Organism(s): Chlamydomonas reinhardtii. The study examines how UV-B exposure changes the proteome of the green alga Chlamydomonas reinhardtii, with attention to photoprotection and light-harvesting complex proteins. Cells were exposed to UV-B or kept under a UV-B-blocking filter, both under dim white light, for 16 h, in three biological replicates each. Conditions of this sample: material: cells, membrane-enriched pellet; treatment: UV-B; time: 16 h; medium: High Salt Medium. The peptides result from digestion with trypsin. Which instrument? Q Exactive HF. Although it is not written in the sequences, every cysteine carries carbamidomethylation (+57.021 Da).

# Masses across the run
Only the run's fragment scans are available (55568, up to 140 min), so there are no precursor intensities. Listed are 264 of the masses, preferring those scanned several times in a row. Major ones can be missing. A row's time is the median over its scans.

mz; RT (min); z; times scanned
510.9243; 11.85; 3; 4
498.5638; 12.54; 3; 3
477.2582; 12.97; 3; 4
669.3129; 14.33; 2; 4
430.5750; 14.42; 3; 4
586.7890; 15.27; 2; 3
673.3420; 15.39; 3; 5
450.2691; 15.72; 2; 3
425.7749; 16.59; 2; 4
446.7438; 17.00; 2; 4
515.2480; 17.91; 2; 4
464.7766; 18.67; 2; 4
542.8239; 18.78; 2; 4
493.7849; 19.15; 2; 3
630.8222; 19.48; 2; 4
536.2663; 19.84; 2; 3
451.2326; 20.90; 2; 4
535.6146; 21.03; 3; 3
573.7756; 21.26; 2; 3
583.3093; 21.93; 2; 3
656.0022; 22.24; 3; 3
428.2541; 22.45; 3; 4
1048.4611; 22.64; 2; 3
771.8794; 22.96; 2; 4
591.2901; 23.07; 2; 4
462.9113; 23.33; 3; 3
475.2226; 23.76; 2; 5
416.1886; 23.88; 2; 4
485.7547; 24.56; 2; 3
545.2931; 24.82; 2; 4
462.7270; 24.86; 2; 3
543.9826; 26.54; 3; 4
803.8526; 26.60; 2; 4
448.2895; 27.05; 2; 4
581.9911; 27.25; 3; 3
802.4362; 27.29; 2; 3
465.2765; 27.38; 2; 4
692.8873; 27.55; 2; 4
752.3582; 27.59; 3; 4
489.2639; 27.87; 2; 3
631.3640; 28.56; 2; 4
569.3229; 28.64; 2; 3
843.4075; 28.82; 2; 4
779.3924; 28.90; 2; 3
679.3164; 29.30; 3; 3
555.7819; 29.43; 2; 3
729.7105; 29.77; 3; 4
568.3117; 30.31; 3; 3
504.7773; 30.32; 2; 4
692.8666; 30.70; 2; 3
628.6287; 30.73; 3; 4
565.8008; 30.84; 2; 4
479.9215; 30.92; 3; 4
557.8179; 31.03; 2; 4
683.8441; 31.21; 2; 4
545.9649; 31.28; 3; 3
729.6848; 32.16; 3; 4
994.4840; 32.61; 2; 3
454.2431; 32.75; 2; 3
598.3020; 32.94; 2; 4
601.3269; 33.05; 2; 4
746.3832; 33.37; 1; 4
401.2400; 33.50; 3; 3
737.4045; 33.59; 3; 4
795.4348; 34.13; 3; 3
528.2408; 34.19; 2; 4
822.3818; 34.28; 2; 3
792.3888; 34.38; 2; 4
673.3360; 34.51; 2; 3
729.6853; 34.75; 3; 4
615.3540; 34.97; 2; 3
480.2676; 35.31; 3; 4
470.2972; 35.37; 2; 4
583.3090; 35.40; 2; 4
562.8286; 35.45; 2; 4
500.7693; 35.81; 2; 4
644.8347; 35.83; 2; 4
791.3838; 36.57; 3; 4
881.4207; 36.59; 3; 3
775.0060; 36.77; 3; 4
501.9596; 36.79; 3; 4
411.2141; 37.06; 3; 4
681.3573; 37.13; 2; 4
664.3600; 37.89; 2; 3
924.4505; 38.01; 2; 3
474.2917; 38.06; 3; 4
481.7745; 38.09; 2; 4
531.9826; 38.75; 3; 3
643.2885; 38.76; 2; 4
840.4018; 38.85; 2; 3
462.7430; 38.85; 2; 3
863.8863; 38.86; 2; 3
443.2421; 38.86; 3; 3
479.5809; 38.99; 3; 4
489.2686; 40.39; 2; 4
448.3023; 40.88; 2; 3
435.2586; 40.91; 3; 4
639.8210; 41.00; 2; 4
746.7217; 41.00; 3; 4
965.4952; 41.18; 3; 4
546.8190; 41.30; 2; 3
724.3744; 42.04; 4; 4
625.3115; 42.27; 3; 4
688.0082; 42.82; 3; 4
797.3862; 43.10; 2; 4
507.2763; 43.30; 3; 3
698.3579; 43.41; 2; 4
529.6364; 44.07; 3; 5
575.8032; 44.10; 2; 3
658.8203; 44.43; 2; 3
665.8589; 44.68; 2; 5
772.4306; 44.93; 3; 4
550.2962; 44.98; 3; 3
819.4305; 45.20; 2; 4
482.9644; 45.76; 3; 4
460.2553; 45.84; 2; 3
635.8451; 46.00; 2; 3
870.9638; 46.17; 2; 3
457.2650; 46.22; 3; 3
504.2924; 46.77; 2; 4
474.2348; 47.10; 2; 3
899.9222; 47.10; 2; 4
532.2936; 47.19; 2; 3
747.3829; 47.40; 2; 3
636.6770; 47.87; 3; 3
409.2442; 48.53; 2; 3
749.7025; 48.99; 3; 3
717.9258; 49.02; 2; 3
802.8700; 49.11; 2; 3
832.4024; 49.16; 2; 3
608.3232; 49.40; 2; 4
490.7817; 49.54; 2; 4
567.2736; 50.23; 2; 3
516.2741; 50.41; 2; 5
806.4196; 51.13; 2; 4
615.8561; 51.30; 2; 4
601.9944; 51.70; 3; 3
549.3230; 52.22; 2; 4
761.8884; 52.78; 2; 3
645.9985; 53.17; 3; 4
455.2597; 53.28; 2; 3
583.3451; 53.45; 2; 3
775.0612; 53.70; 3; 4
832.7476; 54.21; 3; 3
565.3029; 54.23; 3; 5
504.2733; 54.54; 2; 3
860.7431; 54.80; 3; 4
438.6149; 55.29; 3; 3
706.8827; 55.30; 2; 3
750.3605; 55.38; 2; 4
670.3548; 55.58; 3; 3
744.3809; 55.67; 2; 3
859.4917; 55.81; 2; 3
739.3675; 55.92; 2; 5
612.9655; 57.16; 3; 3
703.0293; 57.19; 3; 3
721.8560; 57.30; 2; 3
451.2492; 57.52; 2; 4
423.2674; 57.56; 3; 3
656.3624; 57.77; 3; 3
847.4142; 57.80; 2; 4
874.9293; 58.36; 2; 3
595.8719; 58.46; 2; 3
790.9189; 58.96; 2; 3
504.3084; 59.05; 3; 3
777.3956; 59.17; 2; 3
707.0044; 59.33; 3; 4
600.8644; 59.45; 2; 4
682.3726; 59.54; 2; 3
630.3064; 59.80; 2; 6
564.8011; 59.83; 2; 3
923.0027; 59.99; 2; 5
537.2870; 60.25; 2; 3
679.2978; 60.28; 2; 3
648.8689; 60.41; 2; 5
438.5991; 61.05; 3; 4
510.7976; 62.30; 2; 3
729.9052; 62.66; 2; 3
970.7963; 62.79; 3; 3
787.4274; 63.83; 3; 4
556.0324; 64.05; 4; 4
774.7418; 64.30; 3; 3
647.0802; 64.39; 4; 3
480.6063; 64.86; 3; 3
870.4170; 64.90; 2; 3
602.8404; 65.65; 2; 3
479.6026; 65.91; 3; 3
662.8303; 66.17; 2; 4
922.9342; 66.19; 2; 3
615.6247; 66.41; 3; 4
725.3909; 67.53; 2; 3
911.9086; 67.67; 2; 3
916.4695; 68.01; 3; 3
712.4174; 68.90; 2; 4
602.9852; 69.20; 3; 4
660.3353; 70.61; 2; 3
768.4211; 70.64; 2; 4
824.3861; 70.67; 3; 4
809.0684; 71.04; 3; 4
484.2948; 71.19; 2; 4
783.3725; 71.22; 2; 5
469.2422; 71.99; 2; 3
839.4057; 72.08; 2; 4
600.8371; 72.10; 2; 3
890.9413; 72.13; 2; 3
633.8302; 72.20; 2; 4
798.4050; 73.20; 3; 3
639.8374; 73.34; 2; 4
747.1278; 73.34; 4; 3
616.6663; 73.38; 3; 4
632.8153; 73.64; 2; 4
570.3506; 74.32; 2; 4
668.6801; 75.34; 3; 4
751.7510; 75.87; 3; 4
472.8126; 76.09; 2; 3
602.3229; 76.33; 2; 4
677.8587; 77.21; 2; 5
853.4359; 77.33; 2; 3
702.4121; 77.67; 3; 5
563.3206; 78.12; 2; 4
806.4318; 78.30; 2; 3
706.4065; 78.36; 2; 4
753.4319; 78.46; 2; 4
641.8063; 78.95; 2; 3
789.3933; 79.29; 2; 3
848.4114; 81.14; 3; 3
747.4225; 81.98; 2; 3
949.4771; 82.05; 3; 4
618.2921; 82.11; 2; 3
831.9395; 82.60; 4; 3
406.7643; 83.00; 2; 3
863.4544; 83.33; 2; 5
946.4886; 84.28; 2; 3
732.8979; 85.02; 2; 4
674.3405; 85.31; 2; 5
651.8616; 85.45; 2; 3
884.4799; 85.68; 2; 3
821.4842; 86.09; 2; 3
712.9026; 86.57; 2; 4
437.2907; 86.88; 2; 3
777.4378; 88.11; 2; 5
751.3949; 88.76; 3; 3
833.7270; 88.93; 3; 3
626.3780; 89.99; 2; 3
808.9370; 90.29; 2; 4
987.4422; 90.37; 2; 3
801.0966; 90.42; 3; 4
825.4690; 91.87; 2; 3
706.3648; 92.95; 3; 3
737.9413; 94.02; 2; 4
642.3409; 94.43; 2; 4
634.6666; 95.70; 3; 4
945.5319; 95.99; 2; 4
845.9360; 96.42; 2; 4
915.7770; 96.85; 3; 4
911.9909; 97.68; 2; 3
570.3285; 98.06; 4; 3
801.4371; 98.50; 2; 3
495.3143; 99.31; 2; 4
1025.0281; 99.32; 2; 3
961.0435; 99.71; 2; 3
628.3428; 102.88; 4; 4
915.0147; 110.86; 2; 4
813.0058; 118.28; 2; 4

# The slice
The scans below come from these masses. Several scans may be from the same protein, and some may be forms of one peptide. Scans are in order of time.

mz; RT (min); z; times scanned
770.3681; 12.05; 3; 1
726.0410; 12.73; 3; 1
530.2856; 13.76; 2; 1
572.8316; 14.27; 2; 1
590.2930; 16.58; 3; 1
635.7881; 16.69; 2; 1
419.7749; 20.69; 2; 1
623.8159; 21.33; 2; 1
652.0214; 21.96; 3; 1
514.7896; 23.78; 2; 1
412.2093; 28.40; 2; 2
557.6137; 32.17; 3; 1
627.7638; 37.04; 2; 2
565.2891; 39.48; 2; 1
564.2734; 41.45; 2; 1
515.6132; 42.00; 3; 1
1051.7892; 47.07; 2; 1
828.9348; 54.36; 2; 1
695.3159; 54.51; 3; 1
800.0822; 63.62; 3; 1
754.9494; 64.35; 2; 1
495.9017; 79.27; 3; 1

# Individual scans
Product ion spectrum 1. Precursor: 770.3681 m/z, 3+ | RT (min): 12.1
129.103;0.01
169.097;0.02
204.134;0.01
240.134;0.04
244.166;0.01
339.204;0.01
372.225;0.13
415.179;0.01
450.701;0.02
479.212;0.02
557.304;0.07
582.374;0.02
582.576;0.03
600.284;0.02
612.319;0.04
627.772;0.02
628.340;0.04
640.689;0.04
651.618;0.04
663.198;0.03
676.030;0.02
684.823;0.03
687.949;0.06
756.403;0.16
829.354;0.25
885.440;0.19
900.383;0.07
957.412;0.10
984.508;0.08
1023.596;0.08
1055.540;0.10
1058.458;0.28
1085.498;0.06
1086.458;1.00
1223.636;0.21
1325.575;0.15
Match: RGGGGASGGGDAGEPAAVEGAAGQPAGK
Conf.: probable, 90%
Assigned peaks:
y1-H2O: 129.10
internal PA: 169.10
y2: 204.13
internal PAA: 240.13
internal PAAV: 339.20
y4: 372.23
b11++: 415.18
b12++: 450.70
b13++: 479.21
y6: 557.30
b8: 600.28
y14++: 612.32
b16++: 627.77
y7: 628.34
y9: 756.40
b11: 829.35
y10: 885.44
b12: 900.38
b13: 957.41
y11: 984.51
y12: 1055.54
a14: 1058.46
b14: 1086.46
y14: 1223.64
b17: 1325.58

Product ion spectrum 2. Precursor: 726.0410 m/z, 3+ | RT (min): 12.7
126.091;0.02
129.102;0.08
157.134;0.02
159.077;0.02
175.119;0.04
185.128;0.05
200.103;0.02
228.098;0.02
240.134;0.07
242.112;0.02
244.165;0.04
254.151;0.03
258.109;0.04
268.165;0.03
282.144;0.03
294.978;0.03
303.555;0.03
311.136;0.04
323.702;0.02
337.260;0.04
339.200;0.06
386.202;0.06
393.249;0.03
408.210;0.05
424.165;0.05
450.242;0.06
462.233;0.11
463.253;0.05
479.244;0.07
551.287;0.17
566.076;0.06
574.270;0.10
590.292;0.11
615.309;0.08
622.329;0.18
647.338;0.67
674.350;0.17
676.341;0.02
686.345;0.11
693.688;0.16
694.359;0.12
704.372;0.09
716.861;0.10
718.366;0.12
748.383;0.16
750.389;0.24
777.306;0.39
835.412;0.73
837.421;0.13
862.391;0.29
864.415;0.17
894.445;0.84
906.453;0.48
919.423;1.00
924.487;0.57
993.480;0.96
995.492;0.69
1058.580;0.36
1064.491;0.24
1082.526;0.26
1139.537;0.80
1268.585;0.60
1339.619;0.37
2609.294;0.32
Match: EKQPVLAASTSASASTPAASSSK
Conf.: probable, 90%
Assigned peaks:
y1-H2O: 129.10
b2-H2O: 240.13
b6-H2O++: 339.20
b3: 386.20
y4: 408.21
y5: 479.24
y7: 647.34
y8: 748.38
y9: 835.41
y10: 906.45
y11: 993.48
y15: 1339.62

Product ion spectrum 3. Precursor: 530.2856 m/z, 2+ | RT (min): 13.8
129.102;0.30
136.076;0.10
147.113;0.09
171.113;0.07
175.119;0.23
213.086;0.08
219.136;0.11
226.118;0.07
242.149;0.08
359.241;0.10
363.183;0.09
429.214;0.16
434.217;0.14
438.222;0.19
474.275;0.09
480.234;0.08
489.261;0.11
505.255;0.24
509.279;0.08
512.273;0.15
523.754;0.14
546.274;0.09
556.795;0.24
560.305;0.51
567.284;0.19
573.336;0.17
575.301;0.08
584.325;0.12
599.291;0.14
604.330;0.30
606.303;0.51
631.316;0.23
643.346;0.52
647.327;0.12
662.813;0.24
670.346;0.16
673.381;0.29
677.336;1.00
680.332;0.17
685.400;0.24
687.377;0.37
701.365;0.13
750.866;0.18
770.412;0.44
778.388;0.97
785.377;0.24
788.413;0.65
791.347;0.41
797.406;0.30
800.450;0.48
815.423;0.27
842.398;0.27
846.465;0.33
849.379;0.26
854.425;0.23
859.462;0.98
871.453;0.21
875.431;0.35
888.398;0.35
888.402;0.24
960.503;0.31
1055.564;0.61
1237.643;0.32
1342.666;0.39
Match: LAPTATAAMGR
Conf.: secure, 99%
Assigned peaks:
y1: 175.12
y3: 363.18
y9-H2O++: 429.21
y4: 434.22
y9++: 438.22
y5: 505.26
y6: 606.30
y7: 677.34
y8: 778.39
y9: 875.43

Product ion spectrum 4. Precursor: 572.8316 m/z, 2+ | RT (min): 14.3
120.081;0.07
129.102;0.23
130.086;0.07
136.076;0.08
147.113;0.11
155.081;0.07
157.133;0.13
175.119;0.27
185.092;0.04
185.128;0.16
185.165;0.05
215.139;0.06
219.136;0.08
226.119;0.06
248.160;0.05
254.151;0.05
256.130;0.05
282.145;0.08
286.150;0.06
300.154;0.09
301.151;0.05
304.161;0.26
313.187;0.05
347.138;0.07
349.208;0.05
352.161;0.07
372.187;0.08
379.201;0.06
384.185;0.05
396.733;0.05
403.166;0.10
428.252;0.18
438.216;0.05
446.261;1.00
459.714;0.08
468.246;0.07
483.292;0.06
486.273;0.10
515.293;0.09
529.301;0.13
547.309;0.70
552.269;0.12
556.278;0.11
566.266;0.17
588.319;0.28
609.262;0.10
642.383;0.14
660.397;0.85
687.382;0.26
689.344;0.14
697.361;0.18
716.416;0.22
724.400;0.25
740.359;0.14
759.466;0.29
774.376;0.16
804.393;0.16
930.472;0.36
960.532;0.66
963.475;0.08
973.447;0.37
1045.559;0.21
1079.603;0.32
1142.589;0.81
Match: LASNVITPTTK
Conf.: secure, 99%
Assigned peaks:
y1-H2O: 129.10
y1-NH3: 130.09
y1: 147.11
a2: 157.13
b2: 185.13
y2: 248.16
b3-H2O: 254.15
internal TPT-H2O: 282.15
internal TPT: 300.15
internal SNV: 301.15
y3: 349.21
internal ASNV: 372.19
y4-H2O: 428.25
y4: 446.26
b5-NH3: 468.25
y5-H2O: 529.30
y5: 547.31
y6-H2O: 642.38
y6: 660.40
y7: 759.47
y9: 960.53

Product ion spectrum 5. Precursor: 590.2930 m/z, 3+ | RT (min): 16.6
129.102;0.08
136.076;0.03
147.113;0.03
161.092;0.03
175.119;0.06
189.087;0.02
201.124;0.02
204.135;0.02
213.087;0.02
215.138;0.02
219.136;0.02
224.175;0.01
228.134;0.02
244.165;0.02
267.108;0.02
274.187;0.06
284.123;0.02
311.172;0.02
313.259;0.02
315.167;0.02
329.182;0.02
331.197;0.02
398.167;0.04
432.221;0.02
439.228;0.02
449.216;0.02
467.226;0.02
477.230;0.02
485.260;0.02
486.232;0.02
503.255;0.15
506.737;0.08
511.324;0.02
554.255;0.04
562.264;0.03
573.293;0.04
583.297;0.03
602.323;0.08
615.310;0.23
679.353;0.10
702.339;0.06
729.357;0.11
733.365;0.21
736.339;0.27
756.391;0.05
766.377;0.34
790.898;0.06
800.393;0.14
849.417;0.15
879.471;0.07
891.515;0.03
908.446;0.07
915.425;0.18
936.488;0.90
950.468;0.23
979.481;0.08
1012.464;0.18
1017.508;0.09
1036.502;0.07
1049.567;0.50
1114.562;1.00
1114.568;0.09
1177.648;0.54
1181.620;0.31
Match: TSSLEHPGVQMVAQER
Conf.: probable, 90%
Assigned peaks:
a2: 161.09
y1: 175.12
b2: 189.09
y3: 432.22
y4-NH3: 486.23
y4: 503.26
y5: 602.32
y6: 733.37
y14++: 790.90
b9: 908.45
y9: 1017.51
b10: 1036.50
y10: 1114.57
Likely co-fragmented peptide: GAVTISTNMAGR, charge 2, m/z 589.30; its peaks: b3 228.13, b4 329.18, y7 736.34, y9 950.47

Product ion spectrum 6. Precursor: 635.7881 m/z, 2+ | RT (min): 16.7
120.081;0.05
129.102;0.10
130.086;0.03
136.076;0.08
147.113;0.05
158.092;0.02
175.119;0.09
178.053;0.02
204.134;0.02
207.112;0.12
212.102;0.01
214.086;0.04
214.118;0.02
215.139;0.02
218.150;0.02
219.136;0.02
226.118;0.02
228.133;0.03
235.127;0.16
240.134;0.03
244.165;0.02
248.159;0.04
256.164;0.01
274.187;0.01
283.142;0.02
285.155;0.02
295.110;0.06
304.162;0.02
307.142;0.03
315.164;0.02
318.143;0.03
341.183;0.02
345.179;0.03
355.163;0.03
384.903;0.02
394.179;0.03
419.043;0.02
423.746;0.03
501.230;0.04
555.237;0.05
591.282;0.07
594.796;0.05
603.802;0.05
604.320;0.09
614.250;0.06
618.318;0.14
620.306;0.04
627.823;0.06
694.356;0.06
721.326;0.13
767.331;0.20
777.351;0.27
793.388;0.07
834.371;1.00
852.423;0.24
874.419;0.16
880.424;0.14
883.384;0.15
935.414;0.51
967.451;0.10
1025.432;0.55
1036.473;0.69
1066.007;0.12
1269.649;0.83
Match: SFTTGGED(-h2o)GYVR
Conf.: probable, 85%
Assigned peaks:
imm. F: 120.08
imm. Y: 136.08
y1-NH3: 158.09
y1: 175.12
a2: 207.11
y2: 274.19
b3-H2O: 318.14
y5: 591.28
y7: 777.35
y8: 834.37
y9: 935.41
y10: 1036.47

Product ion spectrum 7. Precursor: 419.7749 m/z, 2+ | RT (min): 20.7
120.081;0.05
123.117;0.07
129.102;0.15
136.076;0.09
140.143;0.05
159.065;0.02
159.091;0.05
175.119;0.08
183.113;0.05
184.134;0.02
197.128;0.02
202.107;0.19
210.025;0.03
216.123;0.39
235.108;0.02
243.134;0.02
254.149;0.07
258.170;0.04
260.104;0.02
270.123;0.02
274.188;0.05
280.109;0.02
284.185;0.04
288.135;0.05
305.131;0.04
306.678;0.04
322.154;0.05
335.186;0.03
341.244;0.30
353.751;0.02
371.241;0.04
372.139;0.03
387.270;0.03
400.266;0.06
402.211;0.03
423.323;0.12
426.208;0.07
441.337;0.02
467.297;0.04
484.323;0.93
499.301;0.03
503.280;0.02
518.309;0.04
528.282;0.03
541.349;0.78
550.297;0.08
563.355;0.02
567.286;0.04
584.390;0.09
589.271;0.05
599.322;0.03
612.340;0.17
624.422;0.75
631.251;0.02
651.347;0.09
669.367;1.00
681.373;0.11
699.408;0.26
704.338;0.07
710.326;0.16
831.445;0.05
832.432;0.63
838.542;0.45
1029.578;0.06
Match: no confident match

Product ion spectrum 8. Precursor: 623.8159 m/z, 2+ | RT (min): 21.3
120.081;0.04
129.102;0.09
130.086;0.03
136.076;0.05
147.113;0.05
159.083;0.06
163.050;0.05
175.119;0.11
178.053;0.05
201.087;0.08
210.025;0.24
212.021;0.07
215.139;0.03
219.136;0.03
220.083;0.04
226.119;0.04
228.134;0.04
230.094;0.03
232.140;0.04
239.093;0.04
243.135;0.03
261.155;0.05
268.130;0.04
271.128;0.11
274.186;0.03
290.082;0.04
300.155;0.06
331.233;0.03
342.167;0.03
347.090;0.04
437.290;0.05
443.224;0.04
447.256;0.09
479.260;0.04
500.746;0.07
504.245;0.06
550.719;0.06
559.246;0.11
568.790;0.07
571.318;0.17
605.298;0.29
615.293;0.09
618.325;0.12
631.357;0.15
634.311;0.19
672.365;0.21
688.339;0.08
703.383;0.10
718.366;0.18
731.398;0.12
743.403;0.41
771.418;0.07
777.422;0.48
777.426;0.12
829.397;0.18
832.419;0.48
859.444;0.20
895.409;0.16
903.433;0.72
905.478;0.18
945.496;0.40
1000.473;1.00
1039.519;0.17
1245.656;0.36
Match: VFPCATPAEVR
Conf.: secure, 99%
Assigned peaks:
imm. F: 120.08
y1: 175.12
y2: 274.19
internal AEV: 300.16
y9++: 500.75
y5: 571.32
y6: 672.37
y7: 743.40
y8: 903.43

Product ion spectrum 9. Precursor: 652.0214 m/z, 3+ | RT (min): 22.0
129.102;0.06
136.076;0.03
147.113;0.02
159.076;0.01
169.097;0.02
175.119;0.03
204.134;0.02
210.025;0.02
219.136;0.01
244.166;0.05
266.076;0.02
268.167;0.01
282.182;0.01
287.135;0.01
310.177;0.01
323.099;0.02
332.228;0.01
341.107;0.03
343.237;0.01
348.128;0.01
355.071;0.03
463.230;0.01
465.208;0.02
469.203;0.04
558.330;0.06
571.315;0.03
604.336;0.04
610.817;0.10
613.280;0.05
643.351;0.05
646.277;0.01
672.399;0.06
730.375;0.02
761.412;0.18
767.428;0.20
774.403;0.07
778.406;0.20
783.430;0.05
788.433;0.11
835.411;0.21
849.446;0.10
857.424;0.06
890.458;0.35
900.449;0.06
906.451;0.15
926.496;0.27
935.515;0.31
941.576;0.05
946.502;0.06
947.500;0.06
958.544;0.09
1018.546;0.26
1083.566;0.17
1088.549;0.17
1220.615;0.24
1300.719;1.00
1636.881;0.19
Match: VDKVEPVPALAGSSSSSVPK
Conf.: secure, 99%
Assigned peaks:
y1-H2O: 129.10
y1: 147.11
y2: 244.17
internal VPA: 268.17
internal PAL: 282.18
y3: 343.24
b5: 571.32
y6: 604.34
b7: 767.43
y8: 778.41
y9: 835.41
y10: 906.45
b9: 935.52

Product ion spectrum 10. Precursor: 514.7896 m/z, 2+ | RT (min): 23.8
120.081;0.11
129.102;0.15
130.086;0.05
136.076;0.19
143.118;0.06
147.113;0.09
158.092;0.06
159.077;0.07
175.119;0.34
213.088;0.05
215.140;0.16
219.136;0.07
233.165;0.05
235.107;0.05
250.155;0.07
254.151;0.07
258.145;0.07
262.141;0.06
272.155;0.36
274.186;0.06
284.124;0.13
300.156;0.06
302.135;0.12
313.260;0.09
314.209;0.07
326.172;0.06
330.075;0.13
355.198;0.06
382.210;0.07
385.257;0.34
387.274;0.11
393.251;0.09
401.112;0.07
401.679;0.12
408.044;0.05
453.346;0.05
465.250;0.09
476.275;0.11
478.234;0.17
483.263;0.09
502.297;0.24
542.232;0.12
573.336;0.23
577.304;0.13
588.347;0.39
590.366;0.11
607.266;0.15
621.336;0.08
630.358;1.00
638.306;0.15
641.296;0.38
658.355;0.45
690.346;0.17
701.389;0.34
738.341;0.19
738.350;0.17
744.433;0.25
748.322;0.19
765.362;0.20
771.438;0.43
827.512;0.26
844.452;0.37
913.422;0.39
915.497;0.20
Match: TGVISADPLR
Conf.: secure, 98%
Assigned peaks:
y1-NH3: 158.09
b2: 159.08
y1: 175.12
b3: 258.15
y3: 385.26
y6: 658.36
y7: 771.44

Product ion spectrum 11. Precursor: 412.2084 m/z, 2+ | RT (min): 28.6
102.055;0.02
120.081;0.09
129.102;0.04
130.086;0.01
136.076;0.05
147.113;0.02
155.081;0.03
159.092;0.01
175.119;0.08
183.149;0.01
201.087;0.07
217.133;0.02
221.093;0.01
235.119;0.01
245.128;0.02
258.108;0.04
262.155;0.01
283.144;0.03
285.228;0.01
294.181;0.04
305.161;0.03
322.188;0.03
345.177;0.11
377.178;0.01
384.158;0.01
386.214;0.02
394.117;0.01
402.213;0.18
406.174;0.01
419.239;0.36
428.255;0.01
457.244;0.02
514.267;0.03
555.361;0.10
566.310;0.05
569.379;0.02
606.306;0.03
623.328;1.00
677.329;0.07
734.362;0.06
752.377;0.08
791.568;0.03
Match: AEGFPFR
Conf.: secure, 99%
Assigned peaks:
imm. E: 102.06
imm. F: 120.08
y1: 175.12
b2: 201.09
internal FP-CO: 217.13
internal FP: 245.13
b3: 258.11
y2-NH3: 305.16
y2: 322.19
y3-NH3: 402.21
y3: 419.24
y4: 566.31
y5-NH3: 606.31
y5: 623.33
y6-H2O: 734.36
y6: 752.38

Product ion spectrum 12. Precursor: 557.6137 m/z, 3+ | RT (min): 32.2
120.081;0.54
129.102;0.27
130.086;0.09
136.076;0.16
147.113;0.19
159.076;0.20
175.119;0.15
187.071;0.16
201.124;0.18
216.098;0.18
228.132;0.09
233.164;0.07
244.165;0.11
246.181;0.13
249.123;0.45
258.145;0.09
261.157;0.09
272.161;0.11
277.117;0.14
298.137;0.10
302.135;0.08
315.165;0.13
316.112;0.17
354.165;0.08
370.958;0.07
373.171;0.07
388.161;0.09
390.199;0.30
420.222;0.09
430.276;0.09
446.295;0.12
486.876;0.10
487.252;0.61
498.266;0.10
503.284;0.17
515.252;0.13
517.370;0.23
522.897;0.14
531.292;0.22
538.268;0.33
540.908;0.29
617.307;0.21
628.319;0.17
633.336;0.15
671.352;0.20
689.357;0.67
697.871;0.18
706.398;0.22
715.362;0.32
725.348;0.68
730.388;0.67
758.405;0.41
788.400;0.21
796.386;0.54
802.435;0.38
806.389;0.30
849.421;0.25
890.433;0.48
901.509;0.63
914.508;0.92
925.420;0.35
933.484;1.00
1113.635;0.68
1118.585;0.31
Match: FEEFGKGSVEDSLVK
Conf.: secure, 99%
Assigned peaks:
imm. F: 120.08
y1-H2O: 129.10
y1-NH3: 130.09
y1: 147.11
y2: 246.18
a2: 249.12
y5-H2O++: 272.16
b2: 277.12
internal GSVE: 373.17
y4: 446.30
y10++: 531.29
y12++: 633.34
y9: 933.48
y11: 1118.59

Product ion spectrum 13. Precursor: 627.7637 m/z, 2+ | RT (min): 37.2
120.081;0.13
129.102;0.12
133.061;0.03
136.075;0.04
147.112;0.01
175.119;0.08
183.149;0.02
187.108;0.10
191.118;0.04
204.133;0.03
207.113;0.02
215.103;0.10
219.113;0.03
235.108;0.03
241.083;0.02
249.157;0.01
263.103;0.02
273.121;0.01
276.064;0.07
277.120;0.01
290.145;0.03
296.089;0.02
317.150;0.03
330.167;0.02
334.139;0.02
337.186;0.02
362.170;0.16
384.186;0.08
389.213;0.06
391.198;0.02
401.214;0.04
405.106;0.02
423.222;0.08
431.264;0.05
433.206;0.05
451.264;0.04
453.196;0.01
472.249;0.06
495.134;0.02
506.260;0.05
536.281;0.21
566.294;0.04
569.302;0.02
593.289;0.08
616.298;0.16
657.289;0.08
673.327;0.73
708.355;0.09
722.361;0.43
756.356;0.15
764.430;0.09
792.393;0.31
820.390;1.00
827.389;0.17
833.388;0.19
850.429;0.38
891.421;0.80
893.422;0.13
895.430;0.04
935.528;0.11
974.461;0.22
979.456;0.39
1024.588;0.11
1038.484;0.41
Match: DCEQWFVDR
Conf.: secure, 99%
Assigned peaks:
imm. F: 120.08
y1: 175.12
y2-NH3: 273.12
b2: 276.06
y2: 290.15
y3: 389.21
b3: 405.11
y4: 536.28
y5: 722.36
y6-NH3: 833.39
y7: 979.46
Likely co-fragmented peptide: DVFAFGGSAPER, charge 2, m/z 626.80; its peaks: b2 215.10, b3 362.17, y3 401.21, b4 433.21, y4 472.25, y7 673.33, y8 820.39

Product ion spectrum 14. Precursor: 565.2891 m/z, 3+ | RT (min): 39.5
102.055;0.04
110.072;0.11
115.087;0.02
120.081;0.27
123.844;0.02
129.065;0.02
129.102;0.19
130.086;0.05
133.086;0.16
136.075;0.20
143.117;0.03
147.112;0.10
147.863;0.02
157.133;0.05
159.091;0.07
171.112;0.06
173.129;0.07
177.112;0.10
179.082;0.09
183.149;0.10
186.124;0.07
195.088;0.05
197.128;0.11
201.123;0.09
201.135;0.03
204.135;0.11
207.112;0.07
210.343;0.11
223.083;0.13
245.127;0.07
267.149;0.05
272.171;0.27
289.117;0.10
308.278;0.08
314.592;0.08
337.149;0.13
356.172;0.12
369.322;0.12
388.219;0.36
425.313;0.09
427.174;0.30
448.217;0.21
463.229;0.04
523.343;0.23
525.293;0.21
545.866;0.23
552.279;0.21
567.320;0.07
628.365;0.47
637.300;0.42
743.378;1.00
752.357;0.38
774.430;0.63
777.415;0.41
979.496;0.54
Match: (fo)-GHFGPINTVAFHPSGK
Conf.: outside chance, 35%
Assigned peaks:
imm. H: 110.07
imm. F: 120.08
y1-H2O: 129.10
y1-NH3: 130.09
y1: 147.11
y2-H2O: 186.12
a2: 195.09
y2: 204.14
b2: 223.08
internal AFH: 356.17
y4: 388.22
b4: 427.17
b6: 637.30
y7: 743.38

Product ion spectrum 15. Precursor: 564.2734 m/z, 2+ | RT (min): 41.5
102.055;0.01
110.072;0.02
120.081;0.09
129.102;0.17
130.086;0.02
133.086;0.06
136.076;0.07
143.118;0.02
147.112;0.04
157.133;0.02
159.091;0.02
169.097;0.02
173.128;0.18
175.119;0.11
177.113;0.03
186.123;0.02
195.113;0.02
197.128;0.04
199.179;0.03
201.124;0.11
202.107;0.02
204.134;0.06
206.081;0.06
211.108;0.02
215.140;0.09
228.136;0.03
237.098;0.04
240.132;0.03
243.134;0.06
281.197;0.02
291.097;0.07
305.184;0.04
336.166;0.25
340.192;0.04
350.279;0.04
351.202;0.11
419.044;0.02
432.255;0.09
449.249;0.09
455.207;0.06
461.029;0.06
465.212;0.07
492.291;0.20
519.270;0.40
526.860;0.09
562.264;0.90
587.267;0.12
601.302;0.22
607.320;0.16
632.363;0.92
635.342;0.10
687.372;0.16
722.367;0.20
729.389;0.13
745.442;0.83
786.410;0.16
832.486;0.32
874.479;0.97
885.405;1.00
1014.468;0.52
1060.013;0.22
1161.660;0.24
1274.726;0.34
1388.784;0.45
Match: IEYDDFGLR
Conf.: secure, 98%
Assigned peaks:
imm. E: 102.06
imm. F: 120.08
imm. Y: 136.08
y1: 175.12
a2: 215.14
b2: 243.13
y4: 492.29
y5: 607.32
y7: 885.41
Likely co-fragmented peptide: SLVNLGGSKSISISVAR, charge 3, m/z 563.33; its peaks: b2 201.12, y4 432.26, y8 832.49, y12 1161.66, y14 1388.78

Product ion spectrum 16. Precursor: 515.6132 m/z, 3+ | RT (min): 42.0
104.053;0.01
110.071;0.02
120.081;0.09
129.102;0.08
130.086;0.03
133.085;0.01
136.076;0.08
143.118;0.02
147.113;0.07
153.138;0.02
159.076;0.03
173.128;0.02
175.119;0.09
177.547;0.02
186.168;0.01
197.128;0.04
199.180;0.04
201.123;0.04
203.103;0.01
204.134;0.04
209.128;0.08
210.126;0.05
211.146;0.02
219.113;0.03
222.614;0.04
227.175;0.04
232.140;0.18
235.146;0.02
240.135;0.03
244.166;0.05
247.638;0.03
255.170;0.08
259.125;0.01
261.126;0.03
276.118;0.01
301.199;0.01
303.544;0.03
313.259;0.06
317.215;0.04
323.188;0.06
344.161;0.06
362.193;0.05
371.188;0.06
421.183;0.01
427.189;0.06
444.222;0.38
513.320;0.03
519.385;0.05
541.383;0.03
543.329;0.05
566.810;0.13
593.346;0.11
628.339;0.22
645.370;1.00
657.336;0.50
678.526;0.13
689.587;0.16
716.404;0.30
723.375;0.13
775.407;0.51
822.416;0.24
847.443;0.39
Match: GAGKPM(ox)VLFAIPDGR
Conf.: probable, 90%
Assigned peaks:
imm. M: 104.05
imm. F: 120.08
y1: 175.12
y4++: 222.61
y2: 232.14
internal PM(ox)V: 344.16
y4-NH3: 427.19
y4: 444.22
y6: 628.34
b7: 657.34
y7: 775.41

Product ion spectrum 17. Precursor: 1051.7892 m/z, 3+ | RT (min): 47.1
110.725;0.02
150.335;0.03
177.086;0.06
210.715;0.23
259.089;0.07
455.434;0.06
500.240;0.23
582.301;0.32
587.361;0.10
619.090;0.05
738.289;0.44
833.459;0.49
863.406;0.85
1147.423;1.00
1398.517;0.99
Match: SEREEEEEEEQAEAVEEVSAPLSSNTSSA at M+1
Conf.: uncertain, 60%
Assigned peaks:
y2: 177.09
b12++: 738.29
y9: 863.41
b9: 1147.42

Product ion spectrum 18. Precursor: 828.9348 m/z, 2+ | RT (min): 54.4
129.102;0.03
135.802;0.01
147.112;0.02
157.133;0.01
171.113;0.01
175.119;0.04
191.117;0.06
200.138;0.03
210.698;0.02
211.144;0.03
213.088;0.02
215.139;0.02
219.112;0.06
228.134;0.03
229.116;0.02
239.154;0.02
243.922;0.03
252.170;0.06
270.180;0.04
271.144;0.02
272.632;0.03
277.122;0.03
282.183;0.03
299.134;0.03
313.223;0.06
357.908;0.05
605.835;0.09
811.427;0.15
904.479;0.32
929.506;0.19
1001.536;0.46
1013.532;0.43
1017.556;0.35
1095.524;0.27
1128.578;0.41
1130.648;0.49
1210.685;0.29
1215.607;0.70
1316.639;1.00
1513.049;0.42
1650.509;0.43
Match: no peptide assigned

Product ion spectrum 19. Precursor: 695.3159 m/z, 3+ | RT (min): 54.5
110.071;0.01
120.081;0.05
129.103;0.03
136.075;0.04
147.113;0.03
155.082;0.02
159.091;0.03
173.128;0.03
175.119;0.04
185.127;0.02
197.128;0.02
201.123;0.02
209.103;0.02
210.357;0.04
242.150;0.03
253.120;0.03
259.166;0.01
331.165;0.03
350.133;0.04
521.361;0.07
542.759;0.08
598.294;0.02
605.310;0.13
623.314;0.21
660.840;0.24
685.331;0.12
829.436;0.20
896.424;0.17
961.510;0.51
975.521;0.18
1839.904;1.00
Match: AHSFEIEADTSSWGEYVR
Conf.: probable, 90%
Assigned peaks:
imm. H: 110.07
imm. F: 120.08
imm. Y: 136.08
imm. W: 159.09
y1: 175.12
b2: 209.10
internal GEY: 350.13
y9++: 542.76
y5: 623.31
b6: 685.33
y7: 896.42

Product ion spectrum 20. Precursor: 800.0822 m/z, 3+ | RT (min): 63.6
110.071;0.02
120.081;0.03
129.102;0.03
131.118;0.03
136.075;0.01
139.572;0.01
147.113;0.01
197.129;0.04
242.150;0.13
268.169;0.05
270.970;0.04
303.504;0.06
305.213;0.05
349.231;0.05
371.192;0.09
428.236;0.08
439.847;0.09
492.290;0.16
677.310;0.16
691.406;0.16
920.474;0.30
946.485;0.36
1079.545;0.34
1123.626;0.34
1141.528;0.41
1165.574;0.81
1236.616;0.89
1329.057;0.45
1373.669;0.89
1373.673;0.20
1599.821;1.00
Match: LQELNTGVAVHAASGELTDAFVR
Conf.: probable, 90%
Assigned peaks:
imm. H: 110.07
imm. F: 120.08
b2: 242.15
b3: 371.19
y4: 492.29
y11: 1165.57
y12: 1236.62
y13: 1373.67

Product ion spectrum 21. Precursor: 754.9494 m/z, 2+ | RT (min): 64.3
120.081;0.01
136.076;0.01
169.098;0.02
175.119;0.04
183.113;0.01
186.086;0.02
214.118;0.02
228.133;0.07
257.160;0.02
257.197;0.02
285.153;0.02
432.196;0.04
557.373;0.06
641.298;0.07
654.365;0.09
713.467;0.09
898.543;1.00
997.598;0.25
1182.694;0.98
Match: LNVGGAVGQGVLAVVR
Conf.: probable, 90%
Assigned peaks:
y1: 175.12
internal GQ: 186.09
internal NV: 214.12
b2: 228.13
y2-NH3: 257.16
internal VGQ: 285.15
y5: 557.37
y7: 713.47
y9: 898.54
y10: 997.60
y13: 1182.69

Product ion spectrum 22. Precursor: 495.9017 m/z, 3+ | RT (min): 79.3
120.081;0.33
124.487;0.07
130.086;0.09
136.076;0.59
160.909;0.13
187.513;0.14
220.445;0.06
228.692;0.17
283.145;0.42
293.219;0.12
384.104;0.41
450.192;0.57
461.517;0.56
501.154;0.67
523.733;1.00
Match: unassigned

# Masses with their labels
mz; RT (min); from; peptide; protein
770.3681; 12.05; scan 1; RGGGGASGGGDAGEPAAVEGAAGQPAGK; Uncharacterized protein (A0A2K3DDS6)
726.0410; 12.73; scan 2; EKQPVLAASTSASASTPAASSSK; Methyl-accepting transducer domain-containing protein (A0A2K3DK43)
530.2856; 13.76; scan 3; LAPTATAAMGR; MT4 (Q944P3)
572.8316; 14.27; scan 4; LASNVITPTTK; Phosphoribosylaminoimidazole-succinocarboxamide synthase, chloroplastic (A8JBQ5)
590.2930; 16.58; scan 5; TSSLEHPGVQMVAQER; sulfate adenylyltransferase (A8I3V3)
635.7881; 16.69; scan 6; SFTTGGED(-h2o)GYVR; Eukaryotic translation initiation factor 3 subunit I (A8IWL4)
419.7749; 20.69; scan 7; no label; -
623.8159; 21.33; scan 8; VFPCATPAEVR; sulfate adenylyltransferase (A8I3V3)
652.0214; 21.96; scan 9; VDKVEPVPALAGSSSSSVPK; Methyl-accepting transducer domain-containing protein (A0A2K3DK43)
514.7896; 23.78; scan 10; TGVISADPLR; Lon protease homolog (A0A2K3DPT0)
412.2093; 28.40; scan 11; AEGFPFR; NAD-dependent epimerase/dehydratase domain-containing protein (A8IIK4)
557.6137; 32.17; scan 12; FEEFGKGSVEDSLVK; protein-serine/threonine phosphatase (A8J4N7)
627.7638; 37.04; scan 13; DCEQWFVDR; NAD-dependent epimerase/dehydratase domain-containing protein (A8IIK4)
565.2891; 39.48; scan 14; (fo)-GHFGPINTVAFHPSGK (only a guess); Eukaryotic translation initiation factor 3 subunit I (A8IWL4), if the peptide is right
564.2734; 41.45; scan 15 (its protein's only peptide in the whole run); IEYDDFGLR; PRC-barrel domain-containing protein (A0A2K3CRJ5) (rests on one peptide)
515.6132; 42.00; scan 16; GAGKPM(ox)VLFAIPDGR; glutamate--tRNA ligase (A8JF35)
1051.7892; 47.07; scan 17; SEREEEEEEEQAEAVEEVSAPLSSNTSSA at M+1 (uncertain); MT4 (Q944P3), if the peptide is right
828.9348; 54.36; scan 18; no label; -
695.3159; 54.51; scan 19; AHSFEIEADTSSWGEYVR; E1 ubiquitin-activating enzyme (A8J1C1)
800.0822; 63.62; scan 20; LQELNTGVAVHAASGELTDAFVR; E1 ubiquitin-activating enzyme (A8J1C1)
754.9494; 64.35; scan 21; LNVGGAVGQGVLAVVR; MT4 (Q944P3)
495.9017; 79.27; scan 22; no label; -

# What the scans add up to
- Scans 2 and 9: 2 peptides of Methyl-accepting transducer domain-containing protein (CHLRE_07g334900v5, A0A2K3DK43). These scans cover residues 879-898 and 1214-1236 of its 1320 residues.
- Scans 3 and 21: 2 peptides of MT4 (Q944P3). These scans cover residues 70-80 and 140-155 of its 360 residues. Scan 17 may belong here too.
- Scans 5 and 8: 2 peptides of sulfate adenylyltransferase (CHLRE_02g107450v5, A8I3V3). These scans cover residues 173-188 and 206-216 of its 429 residues.
- Scans 11 and 13: 2 peptides of NAD-dependent epimerase/dehydratase domain-containing protein (CHLRE_10g440050v5, A8IIK4). These scans cover residues 195-203 and 289-295 of its 439 residues.
- Scans 19 and 20: 2 peptides of E1 ubiquitin-activating enzyme (CHLRE_09g386400v5, A8J1C1). These scans cover residues 121-143 and 258-275 of its 1061 residues.